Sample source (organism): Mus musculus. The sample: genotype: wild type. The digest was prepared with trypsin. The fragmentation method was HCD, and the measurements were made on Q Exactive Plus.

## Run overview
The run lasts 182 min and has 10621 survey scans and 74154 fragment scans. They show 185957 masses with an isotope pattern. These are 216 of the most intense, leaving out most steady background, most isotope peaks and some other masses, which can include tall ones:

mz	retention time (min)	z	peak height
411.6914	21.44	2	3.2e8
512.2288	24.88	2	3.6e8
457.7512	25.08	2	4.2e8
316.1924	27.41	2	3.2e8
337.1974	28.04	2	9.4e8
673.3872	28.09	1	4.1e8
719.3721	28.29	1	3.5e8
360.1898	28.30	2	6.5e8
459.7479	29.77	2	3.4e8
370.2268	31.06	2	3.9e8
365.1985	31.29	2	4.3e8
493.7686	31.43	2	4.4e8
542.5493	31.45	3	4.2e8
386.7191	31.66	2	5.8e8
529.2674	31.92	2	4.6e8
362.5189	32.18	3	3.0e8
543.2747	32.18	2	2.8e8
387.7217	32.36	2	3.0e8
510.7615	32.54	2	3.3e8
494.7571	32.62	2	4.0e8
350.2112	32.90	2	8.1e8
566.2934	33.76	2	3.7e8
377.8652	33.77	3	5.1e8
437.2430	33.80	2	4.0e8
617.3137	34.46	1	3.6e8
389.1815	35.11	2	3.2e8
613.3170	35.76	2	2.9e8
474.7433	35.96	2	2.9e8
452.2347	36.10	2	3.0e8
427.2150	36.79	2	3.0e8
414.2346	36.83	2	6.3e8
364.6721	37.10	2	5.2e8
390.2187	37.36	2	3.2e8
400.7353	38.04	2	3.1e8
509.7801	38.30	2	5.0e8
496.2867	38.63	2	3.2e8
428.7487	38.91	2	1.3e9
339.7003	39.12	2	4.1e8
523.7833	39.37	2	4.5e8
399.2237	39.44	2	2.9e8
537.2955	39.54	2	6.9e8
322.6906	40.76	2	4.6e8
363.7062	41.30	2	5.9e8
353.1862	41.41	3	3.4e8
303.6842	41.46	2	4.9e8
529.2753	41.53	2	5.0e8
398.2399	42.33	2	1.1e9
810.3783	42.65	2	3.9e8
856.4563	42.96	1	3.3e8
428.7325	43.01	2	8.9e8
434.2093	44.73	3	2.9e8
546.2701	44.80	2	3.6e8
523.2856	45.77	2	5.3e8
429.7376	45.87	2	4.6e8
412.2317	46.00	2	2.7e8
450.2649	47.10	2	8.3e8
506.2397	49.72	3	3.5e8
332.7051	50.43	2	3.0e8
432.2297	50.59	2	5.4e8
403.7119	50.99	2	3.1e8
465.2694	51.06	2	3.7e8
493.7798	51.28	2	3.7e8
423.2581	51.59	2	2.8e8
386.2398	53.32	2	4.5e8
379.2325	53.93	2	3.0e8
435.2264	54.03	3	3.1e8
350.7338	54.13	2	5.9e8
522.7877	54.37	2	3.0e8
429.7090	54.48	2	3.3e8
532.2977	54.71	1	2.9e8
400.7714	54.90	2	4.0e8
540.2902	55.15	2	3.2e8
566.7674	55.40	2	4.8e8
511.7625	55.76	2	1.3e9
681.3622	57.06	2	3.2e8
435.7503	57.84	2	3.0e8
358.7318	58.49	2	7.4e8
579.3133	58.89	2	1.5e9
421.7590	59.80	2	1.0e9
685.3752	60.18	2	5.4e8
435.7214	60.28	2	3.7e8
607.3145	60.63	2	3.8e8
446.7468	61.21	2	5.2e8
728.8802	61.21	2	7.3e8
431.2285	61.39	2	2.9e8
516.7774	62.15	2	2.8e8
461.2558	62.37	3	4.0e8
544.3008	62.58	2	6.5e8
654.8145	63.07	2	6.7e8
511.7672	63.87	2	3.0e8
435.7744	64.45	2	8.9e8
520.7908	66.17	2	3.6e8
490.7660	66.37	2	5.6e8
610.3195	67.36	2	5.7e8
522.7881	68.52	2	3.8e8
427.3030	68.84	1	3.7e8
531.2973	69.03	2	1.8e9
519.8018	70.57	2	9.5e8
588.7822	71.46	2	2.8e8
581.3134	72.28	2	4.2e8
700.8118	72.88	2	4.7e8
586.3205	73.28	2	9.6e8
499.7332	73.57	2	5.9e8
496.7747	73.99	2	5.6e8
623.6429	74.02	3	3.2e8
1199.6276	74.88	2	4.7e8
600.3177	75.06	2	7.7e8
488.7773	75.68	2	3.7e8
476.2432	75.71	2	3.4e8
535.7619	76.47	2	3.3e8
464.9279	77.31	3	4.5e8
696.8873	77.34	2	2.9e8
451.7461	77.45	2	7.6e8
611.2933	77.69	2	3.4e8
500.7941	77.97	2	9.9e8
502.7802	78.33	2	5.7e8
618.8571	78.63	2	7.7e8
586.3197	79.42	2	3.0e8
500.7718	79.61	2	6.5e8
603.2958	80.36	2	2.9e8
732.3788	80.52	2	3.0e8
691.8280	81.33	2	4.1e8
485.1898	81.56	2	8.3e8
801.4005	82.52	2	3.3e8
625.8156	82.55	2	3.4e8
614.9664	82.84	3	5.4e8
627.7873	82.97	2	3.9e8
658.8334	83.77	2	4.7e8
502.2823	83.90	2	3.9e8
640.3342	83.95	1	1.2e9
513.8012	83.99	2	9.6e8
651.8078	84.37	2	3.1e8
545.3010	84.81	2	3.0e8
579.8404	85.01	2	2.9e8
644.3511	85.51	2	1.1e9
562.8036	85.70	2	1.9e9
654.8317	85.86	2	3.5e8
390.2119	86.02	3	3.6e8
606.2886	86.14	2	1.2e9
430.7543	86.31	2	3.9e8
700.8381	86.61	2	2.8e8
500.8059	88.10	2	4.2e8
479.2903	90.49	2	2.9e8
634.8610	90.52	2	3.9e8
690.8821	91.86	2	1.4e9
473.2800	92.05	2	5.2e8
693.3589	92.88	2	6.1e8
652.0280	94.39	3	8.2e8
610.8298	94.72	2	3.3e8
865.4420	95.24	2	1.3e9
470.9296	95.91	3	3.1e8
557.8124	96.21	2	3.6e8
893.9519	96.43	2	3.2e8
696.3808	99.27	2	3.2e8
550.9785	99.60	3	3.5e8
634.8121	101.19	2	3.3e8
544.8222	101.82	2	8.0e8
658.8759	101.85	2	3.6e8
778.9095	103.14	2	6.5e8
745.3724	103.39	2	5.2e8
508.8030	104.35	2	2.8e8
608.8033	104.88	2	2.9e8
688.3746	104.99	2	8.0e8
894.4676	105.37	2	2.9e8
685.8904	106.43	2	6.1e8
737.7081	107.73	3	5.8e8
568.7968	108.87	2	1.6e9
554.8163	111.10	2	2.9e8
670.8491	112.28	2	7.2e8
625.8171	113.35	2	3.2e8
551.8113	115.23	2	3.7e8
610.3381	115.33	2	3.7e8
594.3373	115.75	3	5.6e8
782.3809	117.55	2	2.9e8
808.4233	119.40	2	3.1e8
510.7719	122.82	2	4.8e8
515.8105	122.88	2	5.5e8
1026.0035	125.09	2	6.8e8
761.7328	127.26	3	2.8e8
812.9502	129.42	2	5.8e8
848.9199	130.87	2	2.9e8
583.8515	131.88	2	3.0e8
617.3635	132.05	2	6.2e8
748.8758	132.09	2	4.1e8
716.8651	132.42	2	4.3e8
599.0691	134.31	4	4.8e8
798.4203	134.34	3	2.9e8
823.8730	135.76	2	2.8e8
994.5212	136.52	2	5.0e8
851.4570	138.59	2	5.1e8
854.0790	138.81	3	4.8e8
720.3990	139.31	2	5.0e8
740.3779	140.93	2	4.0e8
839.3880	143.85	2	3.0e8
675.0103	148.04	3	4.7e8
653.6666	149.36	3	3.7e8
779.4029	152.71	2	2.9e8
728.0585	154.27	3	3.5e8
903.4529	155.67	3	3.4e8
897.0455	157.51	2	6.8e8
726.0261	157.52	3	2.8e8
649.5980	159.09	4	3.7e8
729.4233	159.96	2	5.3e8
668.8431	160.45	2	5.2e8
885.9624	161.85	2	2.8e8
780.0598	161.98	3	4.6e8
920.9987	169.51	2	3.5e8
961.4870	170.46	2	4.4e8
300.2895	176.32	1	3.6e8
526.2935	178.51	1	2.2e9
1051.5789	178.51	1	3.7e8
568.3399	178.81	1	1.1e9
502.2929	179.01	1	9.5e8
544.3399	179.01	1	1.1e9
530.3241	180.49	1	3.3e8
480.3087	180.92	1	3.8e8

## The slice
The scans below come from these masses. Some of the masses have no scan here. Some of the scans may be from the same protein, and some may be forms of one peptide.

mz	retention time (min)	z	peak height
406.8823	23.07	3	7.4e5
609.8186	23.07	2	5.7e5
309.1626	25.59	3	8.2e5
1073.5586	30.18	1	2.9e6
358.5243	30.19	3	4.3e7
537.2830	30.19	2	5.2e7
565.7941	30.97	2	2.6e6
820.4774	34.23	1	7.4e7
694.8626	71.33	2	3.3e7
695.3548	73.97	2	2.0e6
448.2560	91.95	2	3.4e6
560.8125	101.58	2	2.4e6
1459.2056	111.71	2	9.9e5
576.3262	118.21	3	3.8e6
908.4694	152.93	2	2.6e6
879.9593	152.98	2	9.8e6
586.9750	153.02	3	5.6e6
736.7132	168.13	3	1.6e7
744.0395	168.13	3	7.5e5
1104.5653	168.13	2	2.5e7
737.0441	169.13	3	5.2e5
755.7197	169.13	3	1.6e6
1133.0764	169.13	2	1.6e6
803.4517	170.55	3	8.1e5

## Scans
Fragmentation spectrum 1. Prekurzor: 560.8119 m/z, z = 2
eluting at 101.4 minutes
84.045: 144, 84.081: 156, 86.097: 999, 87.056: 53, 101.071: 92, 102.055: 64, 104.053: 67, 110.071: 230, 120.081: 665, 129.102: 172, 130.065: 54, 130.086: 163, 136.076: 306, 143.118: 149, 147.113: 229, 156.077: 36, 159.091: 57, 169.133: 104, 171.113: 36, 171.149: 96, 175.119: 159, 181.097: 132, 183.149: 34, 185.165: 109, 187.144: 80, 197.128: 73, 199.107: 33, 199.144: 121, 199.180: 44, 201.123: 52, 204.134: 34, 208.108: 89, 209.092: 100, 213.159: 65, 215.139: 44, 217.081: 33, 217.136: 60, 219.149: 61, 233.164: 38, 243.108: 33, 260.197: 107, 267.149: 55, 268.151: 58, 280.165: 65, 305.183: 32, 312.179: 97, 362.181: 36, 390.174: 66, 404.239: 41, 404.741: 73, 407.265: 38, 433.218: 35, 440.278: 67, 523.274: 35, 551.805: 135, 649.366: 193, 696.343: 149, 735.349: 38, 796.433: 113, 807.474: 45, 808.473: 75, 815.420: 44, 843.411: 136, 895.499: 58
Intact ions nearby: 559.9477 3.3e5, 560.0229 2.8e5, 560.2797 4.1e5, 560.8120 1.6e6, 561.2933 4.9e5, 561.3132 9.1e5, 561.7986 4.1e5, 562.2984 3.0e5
Peptide candidates:
* QPVFGANFIK (confidence 99%)
From: WW domain-binding protein 2 (Wbp2, P97765)
Peak labels:
84.045 immonium Q-NH3
84.081 immonium K-NH3
86.097 immonium L/I
87.056 immonium N
101.071 a1+
120.081 immonium F
129.102 y1-H2O+
130.086 y1-NH3+
147.113 y1+
169.133 int PV-CO
197.128 int PV
208.108 b2-H2O+
209.092 b2-NH3+
243.108 int GAN
260.197 y2+
390.174 int FGAN
407.265 y3+
551.805 precursor-H2O++
649.366 y6+
696.343 b7-H2O+
796.433 y7+
843.411 b8-H2O+
895.499 y8+

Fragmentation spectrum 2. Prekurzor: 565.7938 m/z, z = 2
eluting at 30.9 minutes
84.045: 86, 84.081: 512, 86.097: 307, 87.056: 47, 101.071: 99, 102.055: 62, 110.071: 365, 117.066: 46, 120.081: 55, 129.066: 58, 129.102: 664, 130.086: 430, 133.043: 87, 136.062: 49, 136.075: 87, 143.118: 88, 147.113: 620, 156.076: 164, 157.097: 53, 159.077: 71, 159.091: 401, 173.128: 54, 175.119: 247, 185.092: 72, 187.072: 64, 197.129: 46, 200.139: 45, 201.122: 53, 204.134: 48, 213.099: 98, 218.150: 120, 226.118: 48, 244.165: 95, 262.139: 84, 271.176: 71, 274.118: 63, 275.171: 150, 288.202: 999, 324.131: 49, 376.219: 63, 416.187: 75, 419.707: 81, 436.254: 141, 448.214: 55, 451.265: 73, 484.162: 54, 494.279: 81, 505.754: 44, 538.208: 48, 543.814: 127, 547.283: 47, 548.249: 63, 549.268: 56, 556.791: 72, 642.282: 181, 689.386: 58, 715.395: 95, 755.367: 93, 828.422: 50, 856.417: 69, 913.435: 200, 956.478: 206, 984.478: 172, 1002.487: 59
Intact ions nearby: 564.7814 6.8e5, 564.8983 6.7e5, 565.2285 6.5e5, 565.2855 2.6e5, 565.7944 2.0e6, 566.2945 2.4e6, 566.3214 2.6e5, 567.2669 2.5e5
Peptide candidates:
* (cam)-SDRPELTGAK (confidence 65%)
* SD(cam)RPELTGAK (confidence 5%)
* anything else (confidence 30%)
From: Electron transfer flavoprotein subunit alpha, mitochondrial (Etfa, Q99LC5), if the peptide is right
Peak labels (first sequence):
84.045 immonium E-H2O
84.081 immonium K-NH3
86.097 immonium L/I
102.055 immonium E
117.066 a1+
129.102 y1-H2O+
130.086 y1-NH3+
147.113 y1+
200.139 y2-H2O+
201.122 y2-NH3+
218.150 y2+
275.171 y3+
376.219 y4+
416.187 b3+
419.707 b7-H2O++
436.254 y8++
448.214 b8-H2O++
556.791 precursor-H2O++
642.282 b5+
715.395 y7+
755.367 b6+
828.422 a7+
856.417 b7+
913.435 b8+
956.478 a9+
984.478 b9+

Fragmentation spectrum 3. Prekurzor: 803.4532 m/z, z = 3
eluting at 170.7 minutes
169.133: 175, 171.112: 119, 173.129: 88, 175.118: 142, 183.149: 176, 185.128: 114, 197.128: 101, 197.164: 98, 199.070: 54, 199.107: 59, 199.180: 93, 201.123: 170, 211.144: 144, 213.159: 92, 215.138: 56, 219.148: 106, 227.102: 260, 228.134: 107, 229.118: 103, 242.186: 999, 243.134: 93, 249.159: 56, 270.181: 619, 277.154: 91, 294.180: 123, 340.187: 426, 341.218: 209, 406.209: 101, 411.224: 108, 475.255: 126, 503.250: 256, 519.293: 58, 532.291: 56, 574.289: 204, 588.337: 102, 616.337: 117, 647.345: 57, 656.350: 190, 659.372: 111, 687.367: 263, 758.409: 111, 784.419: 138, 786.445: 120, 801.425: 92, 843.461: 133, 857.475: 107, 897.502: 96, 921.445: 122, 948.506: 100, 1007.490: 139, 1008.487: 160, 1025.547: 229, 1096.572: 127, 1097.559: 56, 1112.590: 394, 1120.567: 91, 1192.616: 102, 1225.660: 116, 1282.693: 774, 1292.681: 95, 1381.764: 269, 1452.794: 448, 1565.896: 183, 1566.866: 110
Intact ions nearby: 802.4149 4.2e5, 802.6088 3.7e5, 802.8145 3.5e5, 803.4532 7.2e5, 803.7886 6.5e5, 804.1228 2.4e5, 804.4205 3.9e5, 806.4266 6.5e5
Peptide candidates:
* (cam)-IVAPELYIAVGISGAIQHLAGMK (confidence 85%)
* anything else (confidence 15%)
From: Electron transfer flavoprotein subunit alpha, mitochondrial (Etfa, Q99LC5)
Peak labels:
171.112 b1+
173.129 int IS-CO
185.128 int IA
199.107 int PE-CO
201.123 int IS
215.138 int EL-CO
227.102 int PE
228.134 int AVG
242.186 a2+
243.134 int EL
249.159 int LY-CO
270.181 b2+
277.154 int LY
340.187 int PEL
341.218 b3+
406.209 y4+
411.224 int APEL
503.250 int PELY
519.293 y5+
616.337 int PELYI
656.350 y6+
687.367 int PELYIA
784.419 y7+
843.461 b7+
897.502 y8+
1025.547 y10+
1112.590 y11+
1225.660 y12+
1282.693 y13+
1381.764 y14+
1452.794 y15+
1565.896 y16+

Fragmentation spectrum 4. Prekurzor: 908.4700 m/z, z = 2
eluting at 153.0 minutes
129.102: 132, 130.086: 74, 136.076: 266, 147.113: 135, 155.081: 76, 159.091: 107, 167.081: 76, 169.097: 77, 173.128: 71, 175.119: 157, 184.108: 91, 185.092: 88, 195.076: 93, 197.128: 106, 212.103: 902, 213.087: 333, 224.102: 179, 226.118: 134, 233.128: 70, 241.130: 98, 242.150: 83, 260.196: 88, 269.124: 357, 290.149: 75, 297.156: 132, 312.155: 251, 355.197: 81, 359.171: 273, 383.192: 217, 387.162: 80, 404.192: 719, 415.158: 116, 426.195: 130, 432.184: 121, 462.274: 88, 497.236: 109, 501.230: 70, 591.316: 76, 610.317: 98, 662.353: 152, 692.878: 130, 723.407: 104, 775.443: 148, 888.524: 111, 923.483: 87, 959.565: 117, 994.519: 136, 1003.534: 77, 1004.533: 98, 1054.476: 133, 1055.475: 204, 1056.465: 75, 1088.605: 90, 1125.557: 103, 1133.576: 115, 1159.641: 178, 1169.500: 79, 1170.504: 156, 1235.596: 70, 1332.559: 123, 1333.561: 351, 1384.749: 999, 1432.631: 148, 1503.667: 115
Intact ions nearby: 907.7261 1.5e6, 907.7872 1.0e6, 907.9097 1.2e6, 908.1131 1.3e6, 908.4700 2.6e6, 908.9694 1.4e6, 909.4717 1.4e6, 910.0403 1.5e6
Peptide candidates:
* (cam)-GPGYPQAEALLAEAMLK (confidence 65%)
* anything else (confidence 35%)
From: Endophilin-A1 (Sh3gl2, Q62420), if the peptide is right
Peak labels:
129.102 y1-H2O+
130.086 y1-NH3+
136.076 immonium Y
147.113 y1+
155.081 int PG
184.108 a2+
212.103 b2+
226.118 int PQ
241.130 a3+
260.196 y2+
269.124 b3+
297.156 int PQA
404.192 a4+
426.195 int PQAE
432.184 b4+
462.274 y4+
497.236 int PQAEA
591.316 y5+
610.317 int PQAEAL
662.353 y6+
692.878 y13++
775.443 y7+
888.524 y8+
959.565 y9+
1088.605 y10+
1159.641 y11+
1384.749 y13+

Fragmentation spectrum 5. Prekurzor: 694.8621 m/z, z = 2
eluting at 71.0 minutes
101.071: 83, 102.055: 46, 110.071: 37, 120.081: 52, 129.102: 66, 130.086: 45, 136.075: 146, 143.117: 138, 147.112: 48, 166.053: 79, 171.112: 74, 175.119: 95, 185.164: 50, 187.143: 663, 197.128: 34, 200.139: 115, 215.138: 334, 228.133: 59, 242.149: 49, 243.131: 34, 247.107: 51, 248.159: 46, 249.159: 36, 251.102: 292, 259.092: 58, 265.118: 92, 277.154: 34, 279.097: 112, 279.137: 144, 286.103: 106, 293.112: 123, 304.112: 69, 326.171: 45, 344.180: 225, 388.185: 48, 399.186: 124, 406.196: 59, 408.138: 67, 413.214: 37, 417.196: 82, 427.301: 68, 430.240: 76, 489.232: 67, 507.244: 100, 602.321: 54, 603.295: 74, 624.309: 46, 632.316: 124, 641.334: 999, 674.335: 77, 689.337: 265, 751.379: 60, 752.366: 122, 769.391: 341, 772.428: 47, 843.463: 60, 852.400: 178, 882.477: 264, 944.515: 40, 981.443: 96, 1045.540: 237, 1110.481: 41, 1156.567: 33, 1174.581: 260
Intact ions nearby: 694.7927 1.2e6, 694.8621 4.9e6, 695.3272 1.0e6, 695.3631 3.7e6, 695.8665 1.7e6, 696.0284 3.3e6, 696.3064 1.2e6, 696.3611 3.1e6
Peptide candidates:
* TIEYLQPNPASR (confidence 99%)
From: Endophilin-A1 (Sh3gl2, Q62420) (or a close relative)
Peak labels:
101.071 immonium Q
102.055 immonium E
136.075 immonium Y
175.119 y1+
187.143 a2+
197.128 b2-H2O+
215.138 b2+
242.149 int LQ
243.131 int IE
249.159 int YL-CO
265.118 int EY-CO
277.154 int YL
293.112 int EY
326.171 b3-H2O+
344.180 b3+
388.185 int IEY-H2O
406.196 int IEY
413.214 y4-NH3+
430.240 y4+
489.232 b4-H2O+
507.244 b4+
602.321 b5-H2O+
624.309 y6-NH3+
641.334 y6+
751.379 y7-H2O+
752.366 y7-NH3+
769.391 y7+
882.477 y8+
1045.540 y9+
1156.567 y10-H2O+
1174.581 y10+

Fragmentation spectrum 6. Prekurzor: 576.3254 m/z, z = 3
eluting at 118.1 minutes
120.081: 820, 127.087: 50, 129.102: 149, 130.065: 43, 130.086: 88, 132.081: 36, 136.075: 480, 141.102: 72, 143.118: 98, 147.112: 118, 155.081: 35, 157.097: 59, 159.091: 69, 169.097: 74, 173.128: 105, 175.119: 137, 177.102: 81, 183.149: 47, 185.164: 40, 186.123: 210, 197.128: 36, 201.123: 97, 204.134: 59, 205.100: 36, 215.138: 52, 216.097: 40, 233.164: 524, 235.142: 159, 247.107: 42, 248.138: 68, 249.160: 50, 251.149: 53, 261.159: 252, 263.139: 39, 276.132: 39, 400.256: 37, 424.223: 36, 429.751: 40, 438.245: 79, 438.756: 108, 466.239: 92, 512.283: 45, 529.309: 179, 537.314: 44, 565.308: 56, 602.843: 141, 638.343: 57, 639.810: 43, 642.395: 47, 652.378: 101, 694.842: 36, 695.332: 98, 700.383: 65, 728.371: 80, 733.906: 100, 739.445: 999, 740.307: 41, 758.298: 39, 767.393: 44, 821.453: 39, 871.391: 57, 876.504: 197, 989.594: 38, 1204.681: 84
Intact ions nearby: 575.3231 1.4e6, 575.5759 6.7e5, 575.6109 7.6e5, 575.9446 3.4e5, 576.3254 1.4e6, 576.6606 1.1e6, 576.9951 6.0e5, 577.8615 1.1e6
Peptide candidates:
* FLYVGGTLHPLPSGLR (confidence 99%)
From: Protoporphyrinogen oxidase (Ppox, P51175)
Peak labels:
120.081 immonium F
129.102 int VG-CO
136.075 immonium Y
157.097 int VG
175.119 y1+
197.128 int TL-H2O
215.138 int TL
216.097 int GGT
233.164 a2+
235.142 int YV-CO
251.149 int LH
261.159 b2+
263.139 int YV
424.223 b3+
429.751 y8-H2O++
438.756 y8++
512.283 y5-NH3+
529.309 y5+
537.314 y10-NH3++
602.843 y12++
642.395 y6+
652.378 y13++
733.906 y14++
739.445 y7+
876.504 y8+
989.594 y9+
1204.681 y12+

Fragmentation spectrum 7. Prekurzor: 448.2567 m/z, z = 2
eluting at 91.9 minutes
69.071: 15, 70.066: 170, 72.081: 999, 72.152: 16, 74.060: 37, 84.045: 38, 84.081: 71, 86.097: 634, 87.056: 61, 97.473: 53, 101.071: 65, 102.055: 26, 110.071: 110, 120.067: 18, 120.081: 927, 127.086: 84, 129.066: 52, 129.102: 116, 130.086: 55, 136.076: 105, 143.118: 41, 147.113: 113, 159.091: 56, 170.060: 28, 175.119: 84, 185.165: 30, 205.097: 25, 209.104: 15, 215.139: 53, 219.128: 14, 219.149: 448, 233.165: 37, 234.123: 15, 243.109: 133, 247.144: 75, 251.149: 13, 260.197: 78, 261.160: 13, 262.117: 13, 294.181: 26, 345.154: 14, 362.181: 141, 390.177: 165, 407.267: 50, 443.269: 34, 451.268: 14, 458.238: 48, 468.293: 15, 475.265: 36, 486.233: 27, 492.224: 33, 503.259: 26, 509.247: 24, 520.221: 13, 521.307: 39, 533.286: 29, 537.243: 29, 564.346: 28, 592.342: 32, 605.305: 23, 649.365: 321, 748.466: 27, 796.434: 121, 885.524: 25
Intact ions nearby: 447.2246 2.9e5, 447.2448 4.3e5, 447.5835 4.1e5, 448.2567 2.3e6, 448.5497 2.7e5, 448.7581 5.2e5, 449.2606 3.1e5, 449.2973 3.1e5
Compared with scan 1, the neutral mass is about 225.11 Da lighter. Recurring here: that scan's y1+, y2+, y3+, y6+ and y7+.
Peptide candidates:
* VFGANFIK (confidence 99%)
From: WW domain-binding protein 2 (Wbp2, P97765)
Peak labels:
72.081 immonium V
84.081 immonium K-NH3
86.097 immonium L/I
87.056 immonium N
101.071 int GA-CO
120.081 immonium F
129.066 int GA
129.102 y1-H2O+
130.086 y1-NH3+
147.113 y1+
205.097 int FG
219.149 a2+
234.123 int NF-CO
243.109 int GAN
247.144 b2+
260.197 y2+
261.160 y4++
262.117 int NF
390.177 int FGAN
407.267 y3+
521.307 y4+
592.342 y5+
649.365 y6+
796.434 y7+

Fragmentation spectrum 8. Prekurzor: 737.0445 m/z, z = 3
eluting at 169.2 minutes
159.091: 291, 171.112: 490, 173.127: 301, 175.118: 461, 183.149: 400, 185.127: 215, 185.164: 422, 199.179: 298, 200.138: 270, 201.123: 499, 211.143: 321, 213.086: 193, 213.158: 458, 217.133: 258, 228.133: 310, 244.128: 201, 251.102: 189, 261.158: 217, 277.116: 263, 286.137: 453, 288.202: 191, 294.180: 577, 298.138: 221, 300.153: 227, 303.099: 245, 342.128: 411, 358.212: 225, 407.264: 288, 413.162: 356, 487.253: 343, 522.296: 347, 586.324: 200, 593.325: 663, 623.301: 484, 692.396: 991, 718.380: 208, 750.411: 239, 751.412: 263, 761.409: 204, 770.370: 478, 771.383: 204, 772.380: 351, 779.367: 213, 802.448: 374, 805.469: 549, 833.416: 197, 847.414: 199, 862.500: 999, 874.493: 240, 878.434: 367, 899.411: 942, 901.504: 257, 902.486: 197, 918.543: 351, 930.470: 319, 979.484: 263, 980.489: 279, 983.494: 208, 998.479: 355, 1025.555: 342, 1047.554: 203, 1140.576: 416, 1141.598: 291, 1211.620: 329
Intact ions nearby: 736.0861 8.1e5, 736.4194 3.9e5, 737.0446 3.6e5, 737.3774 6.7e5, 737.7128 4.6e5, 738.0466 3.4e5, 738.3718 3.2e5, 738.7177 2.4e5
Peptide candidates:
* DPEAPIFQVADYGIVADLFK via the M+1 peak (confidence 50%)
* DPEAPIFQ(deam)VADYGIVADLFK (confidence 40%)
From: Electron transfer flavoprotein subunit alpha, mitochondrial (Etfa, Q99LC5)
Peak labels (first sequence):
213.086 b2+
286.137 int VAD
294.180 y2+
298.138 int PEA
300.153 int ADL
342.128 b3+
358.212 int PIF
407.264 y3+
413.162 b4+
522.296 y4+
593.325 y5+
623.301 b6+
692.396 y6+
770.370 b7+
805.469 y7+
862.500 y8+
979.484 b9-H2O+
980.489 b9-H2O+ isotope
1025.555 y9+
1140.576 y10+
1211.620 y11+

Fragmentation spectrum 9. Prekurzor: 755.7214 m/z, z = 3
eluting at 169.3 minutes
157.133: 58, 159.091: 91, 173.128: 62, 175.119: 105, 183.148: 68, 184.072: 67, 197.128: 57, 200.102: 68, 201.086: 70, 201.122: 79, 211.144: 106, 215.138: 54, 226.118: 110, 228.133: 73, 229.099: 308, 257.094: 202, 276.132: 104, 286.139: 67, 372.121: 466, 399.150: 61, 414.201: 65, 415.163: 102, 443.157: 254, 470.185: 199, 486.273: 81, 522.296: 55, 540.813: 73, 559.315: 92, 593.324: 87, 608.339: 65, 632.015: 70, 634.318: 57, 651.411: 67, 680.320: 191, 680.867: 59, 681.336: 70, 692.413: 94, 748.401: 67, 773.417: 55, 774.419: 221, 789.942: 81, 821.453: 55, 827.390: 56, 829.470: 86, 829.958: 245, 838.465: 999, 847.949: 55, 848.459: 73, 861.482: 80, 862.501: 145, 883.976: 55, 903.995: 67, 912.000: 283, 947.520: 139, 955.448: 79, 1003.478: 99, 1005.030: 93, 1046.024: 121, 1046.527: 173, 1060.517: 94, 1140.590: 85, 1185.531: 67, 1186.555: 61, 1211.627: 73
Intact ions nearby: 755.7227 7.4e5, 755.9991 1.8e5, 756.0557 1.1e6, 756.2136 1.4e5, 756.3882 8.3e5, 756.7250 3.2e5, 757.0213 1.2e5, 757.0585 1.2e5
Peptide candidates:
* (cam)-DPEAPIFQVADYGIVADLFK (confidence 35%)
* anything else (confidence 65%)
From: Electron transfer flavoprotein subunit alpha, mitochondrial (Etfa, Q99LC5), if the peptide is right
Peak labels:
399.150 b3+
470.185 b4+
522.296 y4+
593.324 y5+
680.320 b6+
827.390 b7+
862.501 y8+
955.448 b8+
1140.590 y10+
1211.627 y11+

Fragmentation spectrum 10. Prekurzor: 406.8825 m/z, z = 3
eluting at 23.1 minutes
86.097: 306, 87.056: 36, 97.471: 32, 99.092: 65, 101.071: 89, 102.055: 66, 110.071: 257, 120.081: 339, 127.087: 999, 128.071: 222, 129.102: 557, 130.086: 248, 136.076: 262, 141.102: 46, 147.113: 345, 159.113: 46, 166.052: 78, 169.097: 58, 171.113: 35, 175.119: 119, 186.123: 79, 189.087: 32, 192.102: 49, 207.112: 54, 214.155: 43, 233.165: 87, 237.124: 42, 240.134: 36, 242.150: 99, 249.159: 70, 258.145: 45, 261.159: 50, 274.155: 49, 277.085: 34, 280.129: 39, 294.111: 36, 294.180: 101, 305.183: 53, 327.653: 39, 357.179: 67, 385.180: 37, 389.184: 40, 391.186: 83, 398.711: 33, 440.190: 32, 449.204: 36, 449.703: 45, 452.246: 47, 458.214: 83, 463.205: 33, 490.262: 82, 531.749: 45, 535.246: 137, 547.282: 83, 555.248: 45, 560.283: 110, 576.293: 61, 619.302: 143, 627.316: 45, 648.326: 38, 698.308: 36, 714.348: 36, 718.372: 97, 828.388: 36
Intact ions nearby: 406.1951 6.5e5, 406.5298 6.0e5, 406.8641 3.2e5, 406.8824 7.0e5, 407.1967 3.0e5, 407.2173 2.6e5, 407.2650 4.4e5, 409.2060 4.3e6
Peptide candidates:
* VSEK(cam)VGGAEGTK (confidence 85%)
* anything else (confidence 15%)
From: Endophilin-A1 (Sh3gl2, Q62420) (or a close relative)
Peak labels:
102.055 immonium E
129.102 y1-H2O+
130.086 y1-NH3+
147.113 y1+
159.113 a2+
169.097 b2-H2O+
305.183 y3+
452.246 y9++
560.283 y11++
619.302 y7+
718.372 y8+

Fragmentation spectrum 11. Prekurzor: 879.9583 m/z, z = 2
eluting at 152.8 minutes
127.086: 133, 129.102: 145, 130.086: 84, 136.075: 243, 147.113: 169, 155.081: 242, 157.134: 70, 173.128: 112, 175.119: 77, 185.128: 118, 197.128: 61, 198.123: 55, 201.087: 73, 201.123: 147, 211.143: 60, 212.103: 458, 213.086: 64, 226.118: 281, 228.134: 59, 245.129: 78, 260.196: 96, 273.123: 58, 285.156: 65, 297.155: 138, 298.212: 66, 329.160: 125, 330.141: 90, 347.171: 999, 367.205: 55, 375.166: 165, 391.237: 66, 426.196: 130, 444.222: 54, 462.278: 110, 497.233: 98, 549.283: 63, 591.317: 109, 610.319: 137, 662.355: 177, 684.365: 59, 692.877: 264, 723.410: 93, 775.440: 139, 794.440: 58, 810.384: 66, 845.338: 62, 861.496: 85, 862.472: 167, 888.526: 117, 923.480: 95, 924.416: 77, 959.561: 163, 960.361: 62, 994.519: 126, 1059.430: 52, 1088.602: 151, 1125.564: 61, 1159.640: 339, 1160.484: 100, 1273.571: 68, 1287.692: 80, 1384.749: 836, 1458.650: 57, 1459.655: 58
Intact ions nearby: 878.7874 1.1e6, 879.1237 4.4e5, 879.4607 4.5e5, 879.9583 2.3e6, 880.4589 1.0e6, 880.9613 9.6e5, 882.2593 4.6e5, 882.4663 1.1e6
Peptide candidates:
* GPGYPQAEALLAEAMLK (confidence 99%)
From: Endophilin-A1 (Sh3gl2, Q62420)
Peak labels:
127.086 a2+
129.102 y1-H2O+
130.086 y1-NH3+
136.075 immonium Y
147.113 y1+
155.081 b2+
157.134 int AL-CO
185.128 int AL
198.123 int PQ-CO
201.087 int AE
212.103 b3+
226.118 int PQ
260.196 y2+
297.155 int PQA
298.212 int ALL
347.171 a4+
375.166 b4+
391.237 y3+
426.196 int PQAE
462.278 y4+
497.233 int PQAEA
591.317 y5+
610.319 int PQAEAL
662.355 y6+
684.365 y13-NH3++
692.877 y13++
775.440 y7+
888.526 y8+
959.561 y9+
1088.602 y10+
1159.640 y11+
1287.692 y12+
1384.749 y13+

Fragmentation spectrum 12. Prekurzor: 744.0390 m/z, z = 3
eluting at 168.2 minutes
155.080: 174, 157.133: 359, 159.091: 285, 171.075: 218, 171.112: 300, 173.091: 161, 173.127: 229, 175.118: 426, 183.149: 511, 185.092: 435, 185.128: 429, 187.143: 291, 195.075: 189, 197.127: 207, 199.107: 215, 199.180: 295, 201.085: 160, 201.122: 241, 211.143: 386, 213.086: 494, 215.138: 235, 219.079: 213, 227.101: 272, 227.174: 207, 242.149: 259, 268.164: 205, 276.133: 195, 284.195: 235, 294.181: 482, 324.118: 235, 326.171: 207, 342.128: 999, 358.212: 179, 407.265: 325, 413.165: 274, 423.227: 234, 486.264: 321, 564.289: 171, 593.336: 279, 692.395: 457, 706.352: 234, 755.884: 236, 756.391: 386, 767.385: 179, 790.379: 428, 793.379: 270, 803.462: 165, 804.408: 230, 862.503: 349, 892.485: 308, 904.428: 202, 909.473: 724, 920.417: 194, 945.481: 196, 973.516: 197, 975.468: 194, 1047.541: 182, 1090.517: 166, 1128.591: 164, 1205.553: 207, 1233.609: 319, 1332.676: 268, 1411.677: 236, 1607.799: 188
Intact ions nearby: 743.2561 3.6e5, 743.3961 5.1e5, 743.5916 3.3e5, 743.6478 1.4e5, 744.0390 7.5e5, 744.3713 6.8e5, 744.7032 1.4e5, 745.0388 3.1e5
Peptide candidates:
* DPEAPIFQVADYGIVADLFK with a sodium ion in place of a proton (+21.982 Da); the site is not settled (confidence 90%)
From: Electron transfer flavoprotein subunit alpha, mitochondrial (Etfa, Q99LC5)
Peak labels:
185.092 a2+
195.075 b2-H2O+
213.086 b2+
284.195 int IVA
294.181 y2+
324.118 b3-H2O+
342.128 b3+
358.212 int PIF
407.265 y3+
413.165 b4+
692.395 y6+
804.408 y14++
862.503 y8+
909.473 y16++
1233.609 y11+
1332.676 y12+
1607.799 y14+

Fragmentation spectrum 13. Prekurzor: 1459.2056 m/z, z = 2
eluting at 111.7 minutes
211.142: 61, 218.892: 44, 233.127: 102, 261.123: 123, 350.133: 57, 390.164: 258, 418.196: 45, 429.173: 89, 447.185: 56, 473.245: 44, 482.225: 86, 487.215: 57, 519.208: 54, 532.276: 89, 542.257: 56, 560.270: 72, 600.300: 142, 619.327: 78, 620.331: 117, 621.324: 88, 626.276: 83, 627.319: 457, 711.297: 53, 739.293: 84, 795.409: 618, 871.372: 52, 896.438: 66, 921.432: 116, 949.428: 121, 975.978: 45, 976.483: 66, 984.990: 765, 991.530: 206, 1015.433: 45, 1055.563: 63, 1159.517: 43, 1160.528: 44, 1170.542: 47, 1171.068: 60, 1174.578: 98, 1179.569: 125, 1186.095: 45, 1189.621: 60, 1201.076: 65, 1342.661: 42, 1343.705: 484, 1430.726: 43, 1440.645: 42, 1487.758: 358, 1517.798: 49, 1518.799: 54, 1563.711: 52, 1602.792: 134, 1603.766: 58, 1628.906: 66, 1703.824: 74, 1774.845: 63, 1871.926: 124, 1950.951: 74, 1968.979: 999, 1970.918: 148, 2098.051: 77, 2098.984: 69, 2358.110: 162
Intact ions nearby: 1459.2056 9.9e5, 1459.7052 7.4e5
Peptide candidates:
* EGYPLPYEPPATDGSPGPTPVPAPGPGSGR (confidence 99%)
From: Disks large-associated protein 3 (Dlgap3, Q6PFD5)
Peak labels:
211.142 int PL
233.127 int YP-CO
261.123 int YP
350.133 b3+
390.164 int PYE
429.173 b4-H2O+
447.185 b4+
473.245 y5+
482.225 int PPATD
487.215 int PYEP
532.276 a5+
542.257 b5-H2O+
560.270 b5+
600.300 int PLPYE
627.319 y7+
795.409 y9+
921.432 a8+
949.428 b8+
975.978 y22-H2O++
976.483 y22-NH3++
984.990 y22++
991.530 y11+
1171.068 y25-NH3++
1179.569 y25++
1189.621 y13+
1343.705 y15+
1430.726 y16+
1487.758 y17+
1602.792 y18+
1703.824 y19+
1871.926 y21+
1950.951 y22-H2O+
1968.979 y22+
2358.110 y25+

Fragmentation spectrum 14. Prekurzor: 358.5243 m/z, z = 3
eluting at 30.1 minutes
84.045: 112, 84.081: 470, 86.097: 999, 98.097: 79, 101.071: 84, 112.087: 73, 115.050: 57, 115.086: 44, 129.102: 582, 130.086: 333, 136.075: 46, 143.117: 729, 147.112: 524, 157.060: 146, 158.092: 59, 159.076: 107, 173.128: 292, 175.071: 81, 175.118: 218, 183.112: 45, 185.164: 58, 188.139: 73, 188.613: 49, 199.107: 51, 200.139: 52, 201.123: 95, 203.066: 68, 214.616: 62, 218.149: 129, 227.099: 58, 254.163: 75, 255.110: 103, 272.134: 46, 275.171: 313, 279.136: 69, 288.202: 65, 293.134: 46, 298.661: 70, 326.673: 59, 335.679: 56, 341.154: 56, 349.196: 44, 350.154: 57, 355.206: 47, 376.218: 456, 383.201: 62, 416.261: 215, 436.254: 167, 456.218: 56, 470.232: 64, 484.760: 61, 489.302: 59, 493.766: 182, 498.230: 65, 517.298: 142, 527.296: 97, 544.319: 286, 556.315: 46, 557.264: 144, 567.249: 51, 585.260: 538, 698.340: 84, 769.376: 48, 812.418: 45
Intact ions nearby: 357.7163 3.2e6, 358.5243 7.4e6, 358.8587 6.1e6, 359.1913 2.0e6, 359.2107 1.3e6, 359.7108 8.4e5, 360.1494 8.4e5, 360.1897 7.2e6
Peptide candidates:
* SDRPELTGAK (confidence 99%)
From: Electron transfer flavoprotein subunit alpha, mitochondrial (Etfa, Q99LC5)
Peak labels:
84.045 immonium E-H2O
84.081 immonium K-NH3
86.097 immonium L/I
112.087 immonium R-NH3
129.102 y1-H2O+
130.086 y1-NH3+
147.112 y1+
159.076 int TG
175.071 a2+
188.613 y4++
200.139 y2-H2O+
201.123 y2-NH3+
203.066 b2+
218.149 y2+
272.134 int DR
275.171 y3+
293.134 b5++
341.154 b3-H2O+
349.196 y7-H2O++
376.218 y4+
383.201 int RPE
436.254 y8++
456.218 b4+
484.760 y9-H2O++
489.302 y5+
493.766 y9++
498.230 int DRPE
557.264 a5+
567.249 b5-H2O+
585.260 b5+
698.340 b6+

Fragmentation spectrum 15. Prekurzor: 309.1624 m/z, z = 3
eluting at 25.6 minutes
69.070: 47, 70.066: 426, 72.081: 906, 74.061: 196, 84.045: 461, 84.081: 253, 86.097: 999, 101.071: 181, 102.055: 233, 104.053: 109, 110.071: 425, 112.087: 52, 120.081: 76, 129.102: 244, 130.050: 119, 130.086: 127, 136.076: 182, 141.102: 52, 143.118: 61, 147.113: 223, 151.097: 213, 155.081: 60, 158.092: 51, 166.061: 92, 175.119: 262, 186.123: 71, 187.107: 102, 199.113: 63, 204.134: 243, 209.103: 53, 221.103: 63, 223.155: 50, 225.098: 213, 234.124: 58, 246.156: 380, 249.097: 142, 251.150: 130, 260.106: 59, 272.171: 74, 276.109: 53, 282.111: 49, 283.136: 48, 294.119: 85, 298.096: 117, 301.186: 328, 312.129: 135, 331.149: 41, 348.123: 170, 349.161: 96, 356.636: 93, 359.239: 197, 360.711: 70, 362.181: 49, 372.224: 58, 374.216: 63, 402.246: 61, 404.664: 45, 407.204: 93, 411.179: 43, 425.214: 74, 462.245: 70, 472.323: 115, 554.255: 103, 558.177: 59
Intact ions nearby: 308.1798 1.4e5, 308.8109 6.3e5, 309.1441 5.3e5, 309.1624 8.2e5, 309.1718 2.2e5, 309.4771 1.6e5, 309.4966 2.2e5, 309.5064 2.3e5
Peptide candidates:
* SHSLEAPGK (confidence 99%)
From: Disks large-associated protein 3 (Dlgap3, Q6PFD5)
Peak labels:
70.066 immonium P
74.061 y1++
84.045 immonium E-H2O
84.081 immonium K-NH3
86.097 immonium L/I
102.055 immonium E
110.071 immonium H
129.102 y1-H2O+
130.086 y1-NH3+
147.113 y1+
151.097 y3++
155.081 int PG
186.123 y2-H2O+
187.107 y2-NH3+
204.134 y2+
225.098 b2+
294.119 b3-H2O+
301.186 y3+
312.129 b3+
372.224 y4+
407.204 b4-H2O+
425.214 b4+
554.255 b5+

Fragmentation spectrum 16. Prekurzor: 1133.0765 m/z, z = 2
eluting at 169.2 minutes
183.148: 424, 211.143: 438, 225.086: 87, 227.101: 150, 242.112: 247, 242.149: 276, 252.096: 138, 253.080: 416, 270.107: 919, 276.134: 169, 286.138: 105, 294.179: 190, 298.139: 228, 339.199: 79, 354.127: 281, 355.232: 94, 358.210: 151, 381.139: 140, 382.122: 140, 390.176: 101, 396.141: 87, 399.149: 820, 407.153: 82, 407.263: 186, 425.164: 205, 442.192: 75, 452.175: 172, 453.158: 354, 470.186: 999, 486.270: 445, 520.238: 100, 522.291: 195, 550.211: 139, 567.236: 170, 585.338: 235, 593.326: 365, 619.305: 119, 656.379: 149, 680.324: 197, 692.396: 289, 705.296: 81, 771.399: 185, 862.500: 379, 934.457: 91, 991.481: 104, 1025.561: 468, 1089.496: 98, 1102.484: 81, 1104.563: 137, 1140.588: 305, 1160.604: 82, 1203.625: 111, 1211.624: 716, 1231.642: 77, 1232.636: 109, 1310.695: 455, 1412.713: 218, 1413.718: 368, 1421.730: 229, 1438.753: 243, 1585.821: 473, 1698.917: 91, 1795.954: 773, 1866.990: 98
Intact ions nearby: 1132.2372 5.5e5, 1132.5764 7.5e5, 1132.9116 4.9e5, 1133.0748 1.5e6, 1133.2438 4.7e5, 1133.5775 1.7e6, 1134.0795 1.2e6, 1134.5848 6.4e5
Peptide candidates:
* D(cam)PEAPIFQVADYGIVADLFK (confidence 40%)
* (cam)-DPEAPIFQVADYGIVADLFK (confidence 15%)
* anything else (confidence 45%)
From: Electron transfer flavoprotein subunit alpha, mitochondrial (Etfa, Q99LC5), if the peptide is right
Peak labels (first sequence):
183.148 int PI-CO
211.143 int PI
227.101 int PE
242.112 a2+
252.096 b2-H2O+
270.107 b2+
276.134 int FQ
286.138 int VAD
294.179 y2+
298.139 int PEA
358.210 int PIF
381.139 b3-H2O+
399.149 b3+
407.153 int ADYG
407.263 y3+
442.192 a4+
452.175 b4-H2O+
470.186 b4+
486.270 int PIFQ
522.291 y4+
567.236 b5+
585.338 int PIFQV
593.326 y5+
680.324 b6+
692.396 y6+
862.500 y8+
1025.561 y9+
1140.588 y10+
1211.624 y11+
1310.695 y12+
1421.730 y13-NH3+
1438.753 y13+
1585.821 y14+
1795.954 y16+
1866.990 y17+

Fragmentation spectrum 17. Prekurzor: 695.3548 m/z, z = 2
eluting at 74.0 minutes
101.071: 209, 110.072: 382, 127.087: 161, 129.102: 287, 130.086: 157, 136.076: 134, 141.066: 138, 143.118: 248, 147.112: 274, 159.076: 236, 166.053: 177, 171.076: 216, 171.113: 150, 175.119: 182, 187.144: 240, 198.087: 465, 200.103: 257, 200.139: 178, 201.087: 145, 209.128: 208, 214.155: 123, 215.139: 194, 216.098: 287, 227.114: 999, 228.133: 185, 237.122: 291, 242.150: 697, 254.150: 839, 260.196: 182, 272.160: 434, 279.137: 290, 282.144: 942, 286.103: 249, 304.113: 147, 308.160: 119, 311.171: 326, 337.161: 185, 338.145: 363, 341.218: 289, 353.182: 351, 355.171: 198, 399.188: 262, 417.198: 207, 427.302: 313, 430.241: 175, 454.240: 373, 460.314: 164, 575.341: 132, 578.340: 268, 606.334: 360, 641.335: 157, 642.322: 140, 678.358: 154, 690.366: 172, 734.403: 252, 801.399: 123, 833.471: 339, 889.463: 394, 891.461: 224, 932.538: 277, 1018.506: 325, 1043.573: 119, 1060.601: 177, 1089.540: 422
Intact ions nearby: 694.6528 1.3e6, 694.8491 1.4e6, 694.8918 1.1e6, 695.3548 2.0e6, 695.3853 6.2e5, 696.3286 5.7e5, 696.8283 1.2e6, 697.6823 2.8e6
Peptide candidates:
* TIEYLQ(deam)PNPASR (confidence 15%)
* TIEYLQPN(deam)PASR (confidence 10%)
* RASGEPSVESSRK (confidence 10%)
* anything else (confidence 65%)
From: Endophilin-A1 (Sh3gl2, Q62420) (or a close relative), if the peptide is right
Peak labels (first sequence):
136.076 immonium Y
175.119 y1+
187.144 a2+
215.139 b2+
430.241 y4+
641.335 y6+

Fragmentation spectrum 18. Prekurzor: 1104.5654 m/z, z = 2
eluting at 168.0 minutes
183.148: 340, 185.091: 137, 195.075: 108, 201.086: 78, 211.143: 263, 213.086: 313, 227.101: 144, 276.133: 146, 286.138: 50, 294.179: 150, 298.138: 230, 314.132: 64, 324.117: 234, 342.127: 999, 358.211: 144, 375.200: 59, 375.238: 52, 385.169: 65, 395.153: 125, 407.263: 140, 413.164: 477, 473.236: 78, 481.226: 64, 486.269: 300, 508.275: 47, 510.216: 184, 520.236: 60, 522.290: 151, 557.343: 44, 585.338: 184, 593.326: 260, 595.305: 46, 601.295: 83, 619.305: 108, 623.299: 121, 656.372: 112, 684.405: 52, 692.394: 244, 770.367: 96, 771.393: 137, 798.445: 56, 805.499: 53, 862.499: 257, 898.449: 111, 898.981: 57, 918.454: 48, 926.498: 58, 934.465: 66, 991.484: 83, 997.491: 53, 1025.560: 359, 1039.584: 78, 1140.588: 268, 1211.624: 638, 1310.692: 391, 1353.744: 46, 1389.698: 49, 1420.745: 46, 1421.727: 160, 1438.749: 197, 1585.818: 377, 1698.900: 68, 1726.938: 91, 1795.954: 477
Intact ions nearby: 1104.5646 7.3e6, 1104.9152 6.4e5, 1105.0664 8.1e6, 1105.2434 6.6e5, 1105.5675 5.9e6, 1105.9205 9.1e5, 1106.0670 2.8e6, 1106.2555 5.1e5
Against scan 12, this peptide measures about 21.98 Da lighter. Shared peaks include that scan's b2+, b3+, b4+, y2+, y3+, y6+ and y8+. Moved by the same mass: that scan's y11+ to 1211.624, y12+ to 1310.692, y14+ to 1585.818.
Peptide candidates:
* DPEAPIFQVADYGIVADLFK (confidence 99%)
From: Electron transfer flavoprotein subunit alpha, mitochondrial (Etfa, Q99LC5)
Peak labels:
183.148 int PI-CO
185.091 a2+
195.075 b2-H2O+
201.086 int EA
211.143 int PI
213.086 b2+
227.101 int PE
276.133 int FQ
286.138 int VAD
294.179 y2+
298.138 int PEA
314.132 a3+
324.117 b3-H2O+
342.127 b3+
358.211 int PIF
375.200 int FQV
385.169 a4+
395.153 b4-H2O+
407.263 y3+
413.164 b4+
486.269 int PIFQ
508.275 int PEAPI
510.216 b5+
522.290 y4+
585.338 int PIFQV
593.326 y5+
595.305 a6+
623.299 b6+
656.372 int PIFQVA
692.394 y6+
770.367 b7+
862.499 y8+
997.491 b9+
1025.560 y9+
1140.588 y10+
1211.624 y11+
1310.692 y12+
1420.745 y13-H2O+
1421.727 y13-NH3+
1438.749 y13+
1585.818 y14+
1698.900 y15+
1795.954 y16+

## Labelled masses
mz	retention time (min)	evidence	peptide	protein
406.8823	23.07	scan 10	VSEK(cam)VGGAEGTK	Sh3gl2 (or a close relative)
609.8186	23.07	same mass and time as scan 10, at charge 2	VSEK(cam)VGGAEGTK	Sh3gl2 (or a close relative)
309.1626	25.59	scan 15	SHSLEAPGK	Dlgap3
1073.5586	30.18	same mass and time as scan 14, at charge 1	SDRPELTGAK	Etfa
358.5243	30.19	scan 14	SDRPELTGAK	Etfa
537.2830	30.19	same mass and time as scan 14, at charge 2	SDRPELTGAK	Etfa
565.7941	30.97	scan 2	(cam)-SDRPELTGAK (uncertain)	Etfa, if the peptide is right
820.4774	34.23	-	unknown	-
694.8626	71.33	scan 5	TIEYLQPNPASR	Sh3gl2 (or a close relative)
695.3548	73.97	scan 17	TIEYLQ(deam)PNPASR (only a guess)	Sh3gl2 (or a close relative), if the peptide is right
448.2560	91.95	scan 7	VFGANFIK	Wbp2
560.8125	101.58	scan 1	QPVFGANFIK	Wbp2
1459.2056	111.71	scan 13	EGYPLPYEPPATDGSPGPTPVPAPGPGSGR	Dlgap3
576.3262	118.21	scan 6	FLYVGGTLHPLPSGLR	Ppox
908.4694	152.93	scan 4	(cam)-GPGYPQAEALLAEAMLK (uncertain)	Sh3gl2, if the peptide is right
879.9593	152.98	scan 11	GPGYPQAEALLAEAMLK	Sh3gl2
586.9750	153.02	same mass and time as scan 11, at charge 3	GPGYPQAEALLAEAMLK	Sh3gl2
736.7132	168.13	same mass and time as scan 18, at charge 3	DPEAPIFQVADYGIVADLFK	Etfa
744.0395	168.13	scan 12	DPEAPIFQVADYGIVADLFK plus a sodium ion in place of a proton (+21.982 Da), site not determined	Etfa
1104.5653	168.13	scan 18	DPEAPIFQVADYGIVADLFK	Etfa
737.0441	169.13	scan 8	DPEAPIFQVADYGIVADLFK via the M+1 peak (uncertain)	Etfa
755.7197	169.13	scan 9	(cam)-DPEAPIFQVADYGIVADLFK (only a guess)	Etfa, if the peptide is right
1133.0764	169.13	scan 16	D(cam)PEAPIFQVADYGIVADLFK (only a guess)	Etfa, if the peptide is right
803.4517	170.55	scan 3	(cam)-IVAPELYIAVGISGAIQHLAGMK	Etfa

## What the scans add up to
- Scans 1 and 7: 2 peptides of WW domain-binding protein 2 (Wbp2, P97765). These scans cover residues 84-93 of its 261 residues.
- Scans 3, 8, 12, 14 and 18: 3 peptides of Electron transfer flavoprotein subunit alpha, mitochondrial (Etfa, Q99LC5). These scans cover residues 207-216, 269-291 and 302-321 of its 333 residues. Scans 2, 9 and 16 may belong here too.
- Scans 5, 10 and 11: 3 peptides of Endophilin-A1 (Sh3gl2, Q62420). These scans cover residues 17-28, 54-65 and 83-99 of its 352 residues. 2 of the peptides could also come from a close relative. Scans 4 and 17 may belong here too.
- Scans 13 and 15: 2 peptides of Disks large-associated protein 3 (Dlgap3, Q6PFD5). These scans cover residues 183-191 and 739-768 of its 977 residues.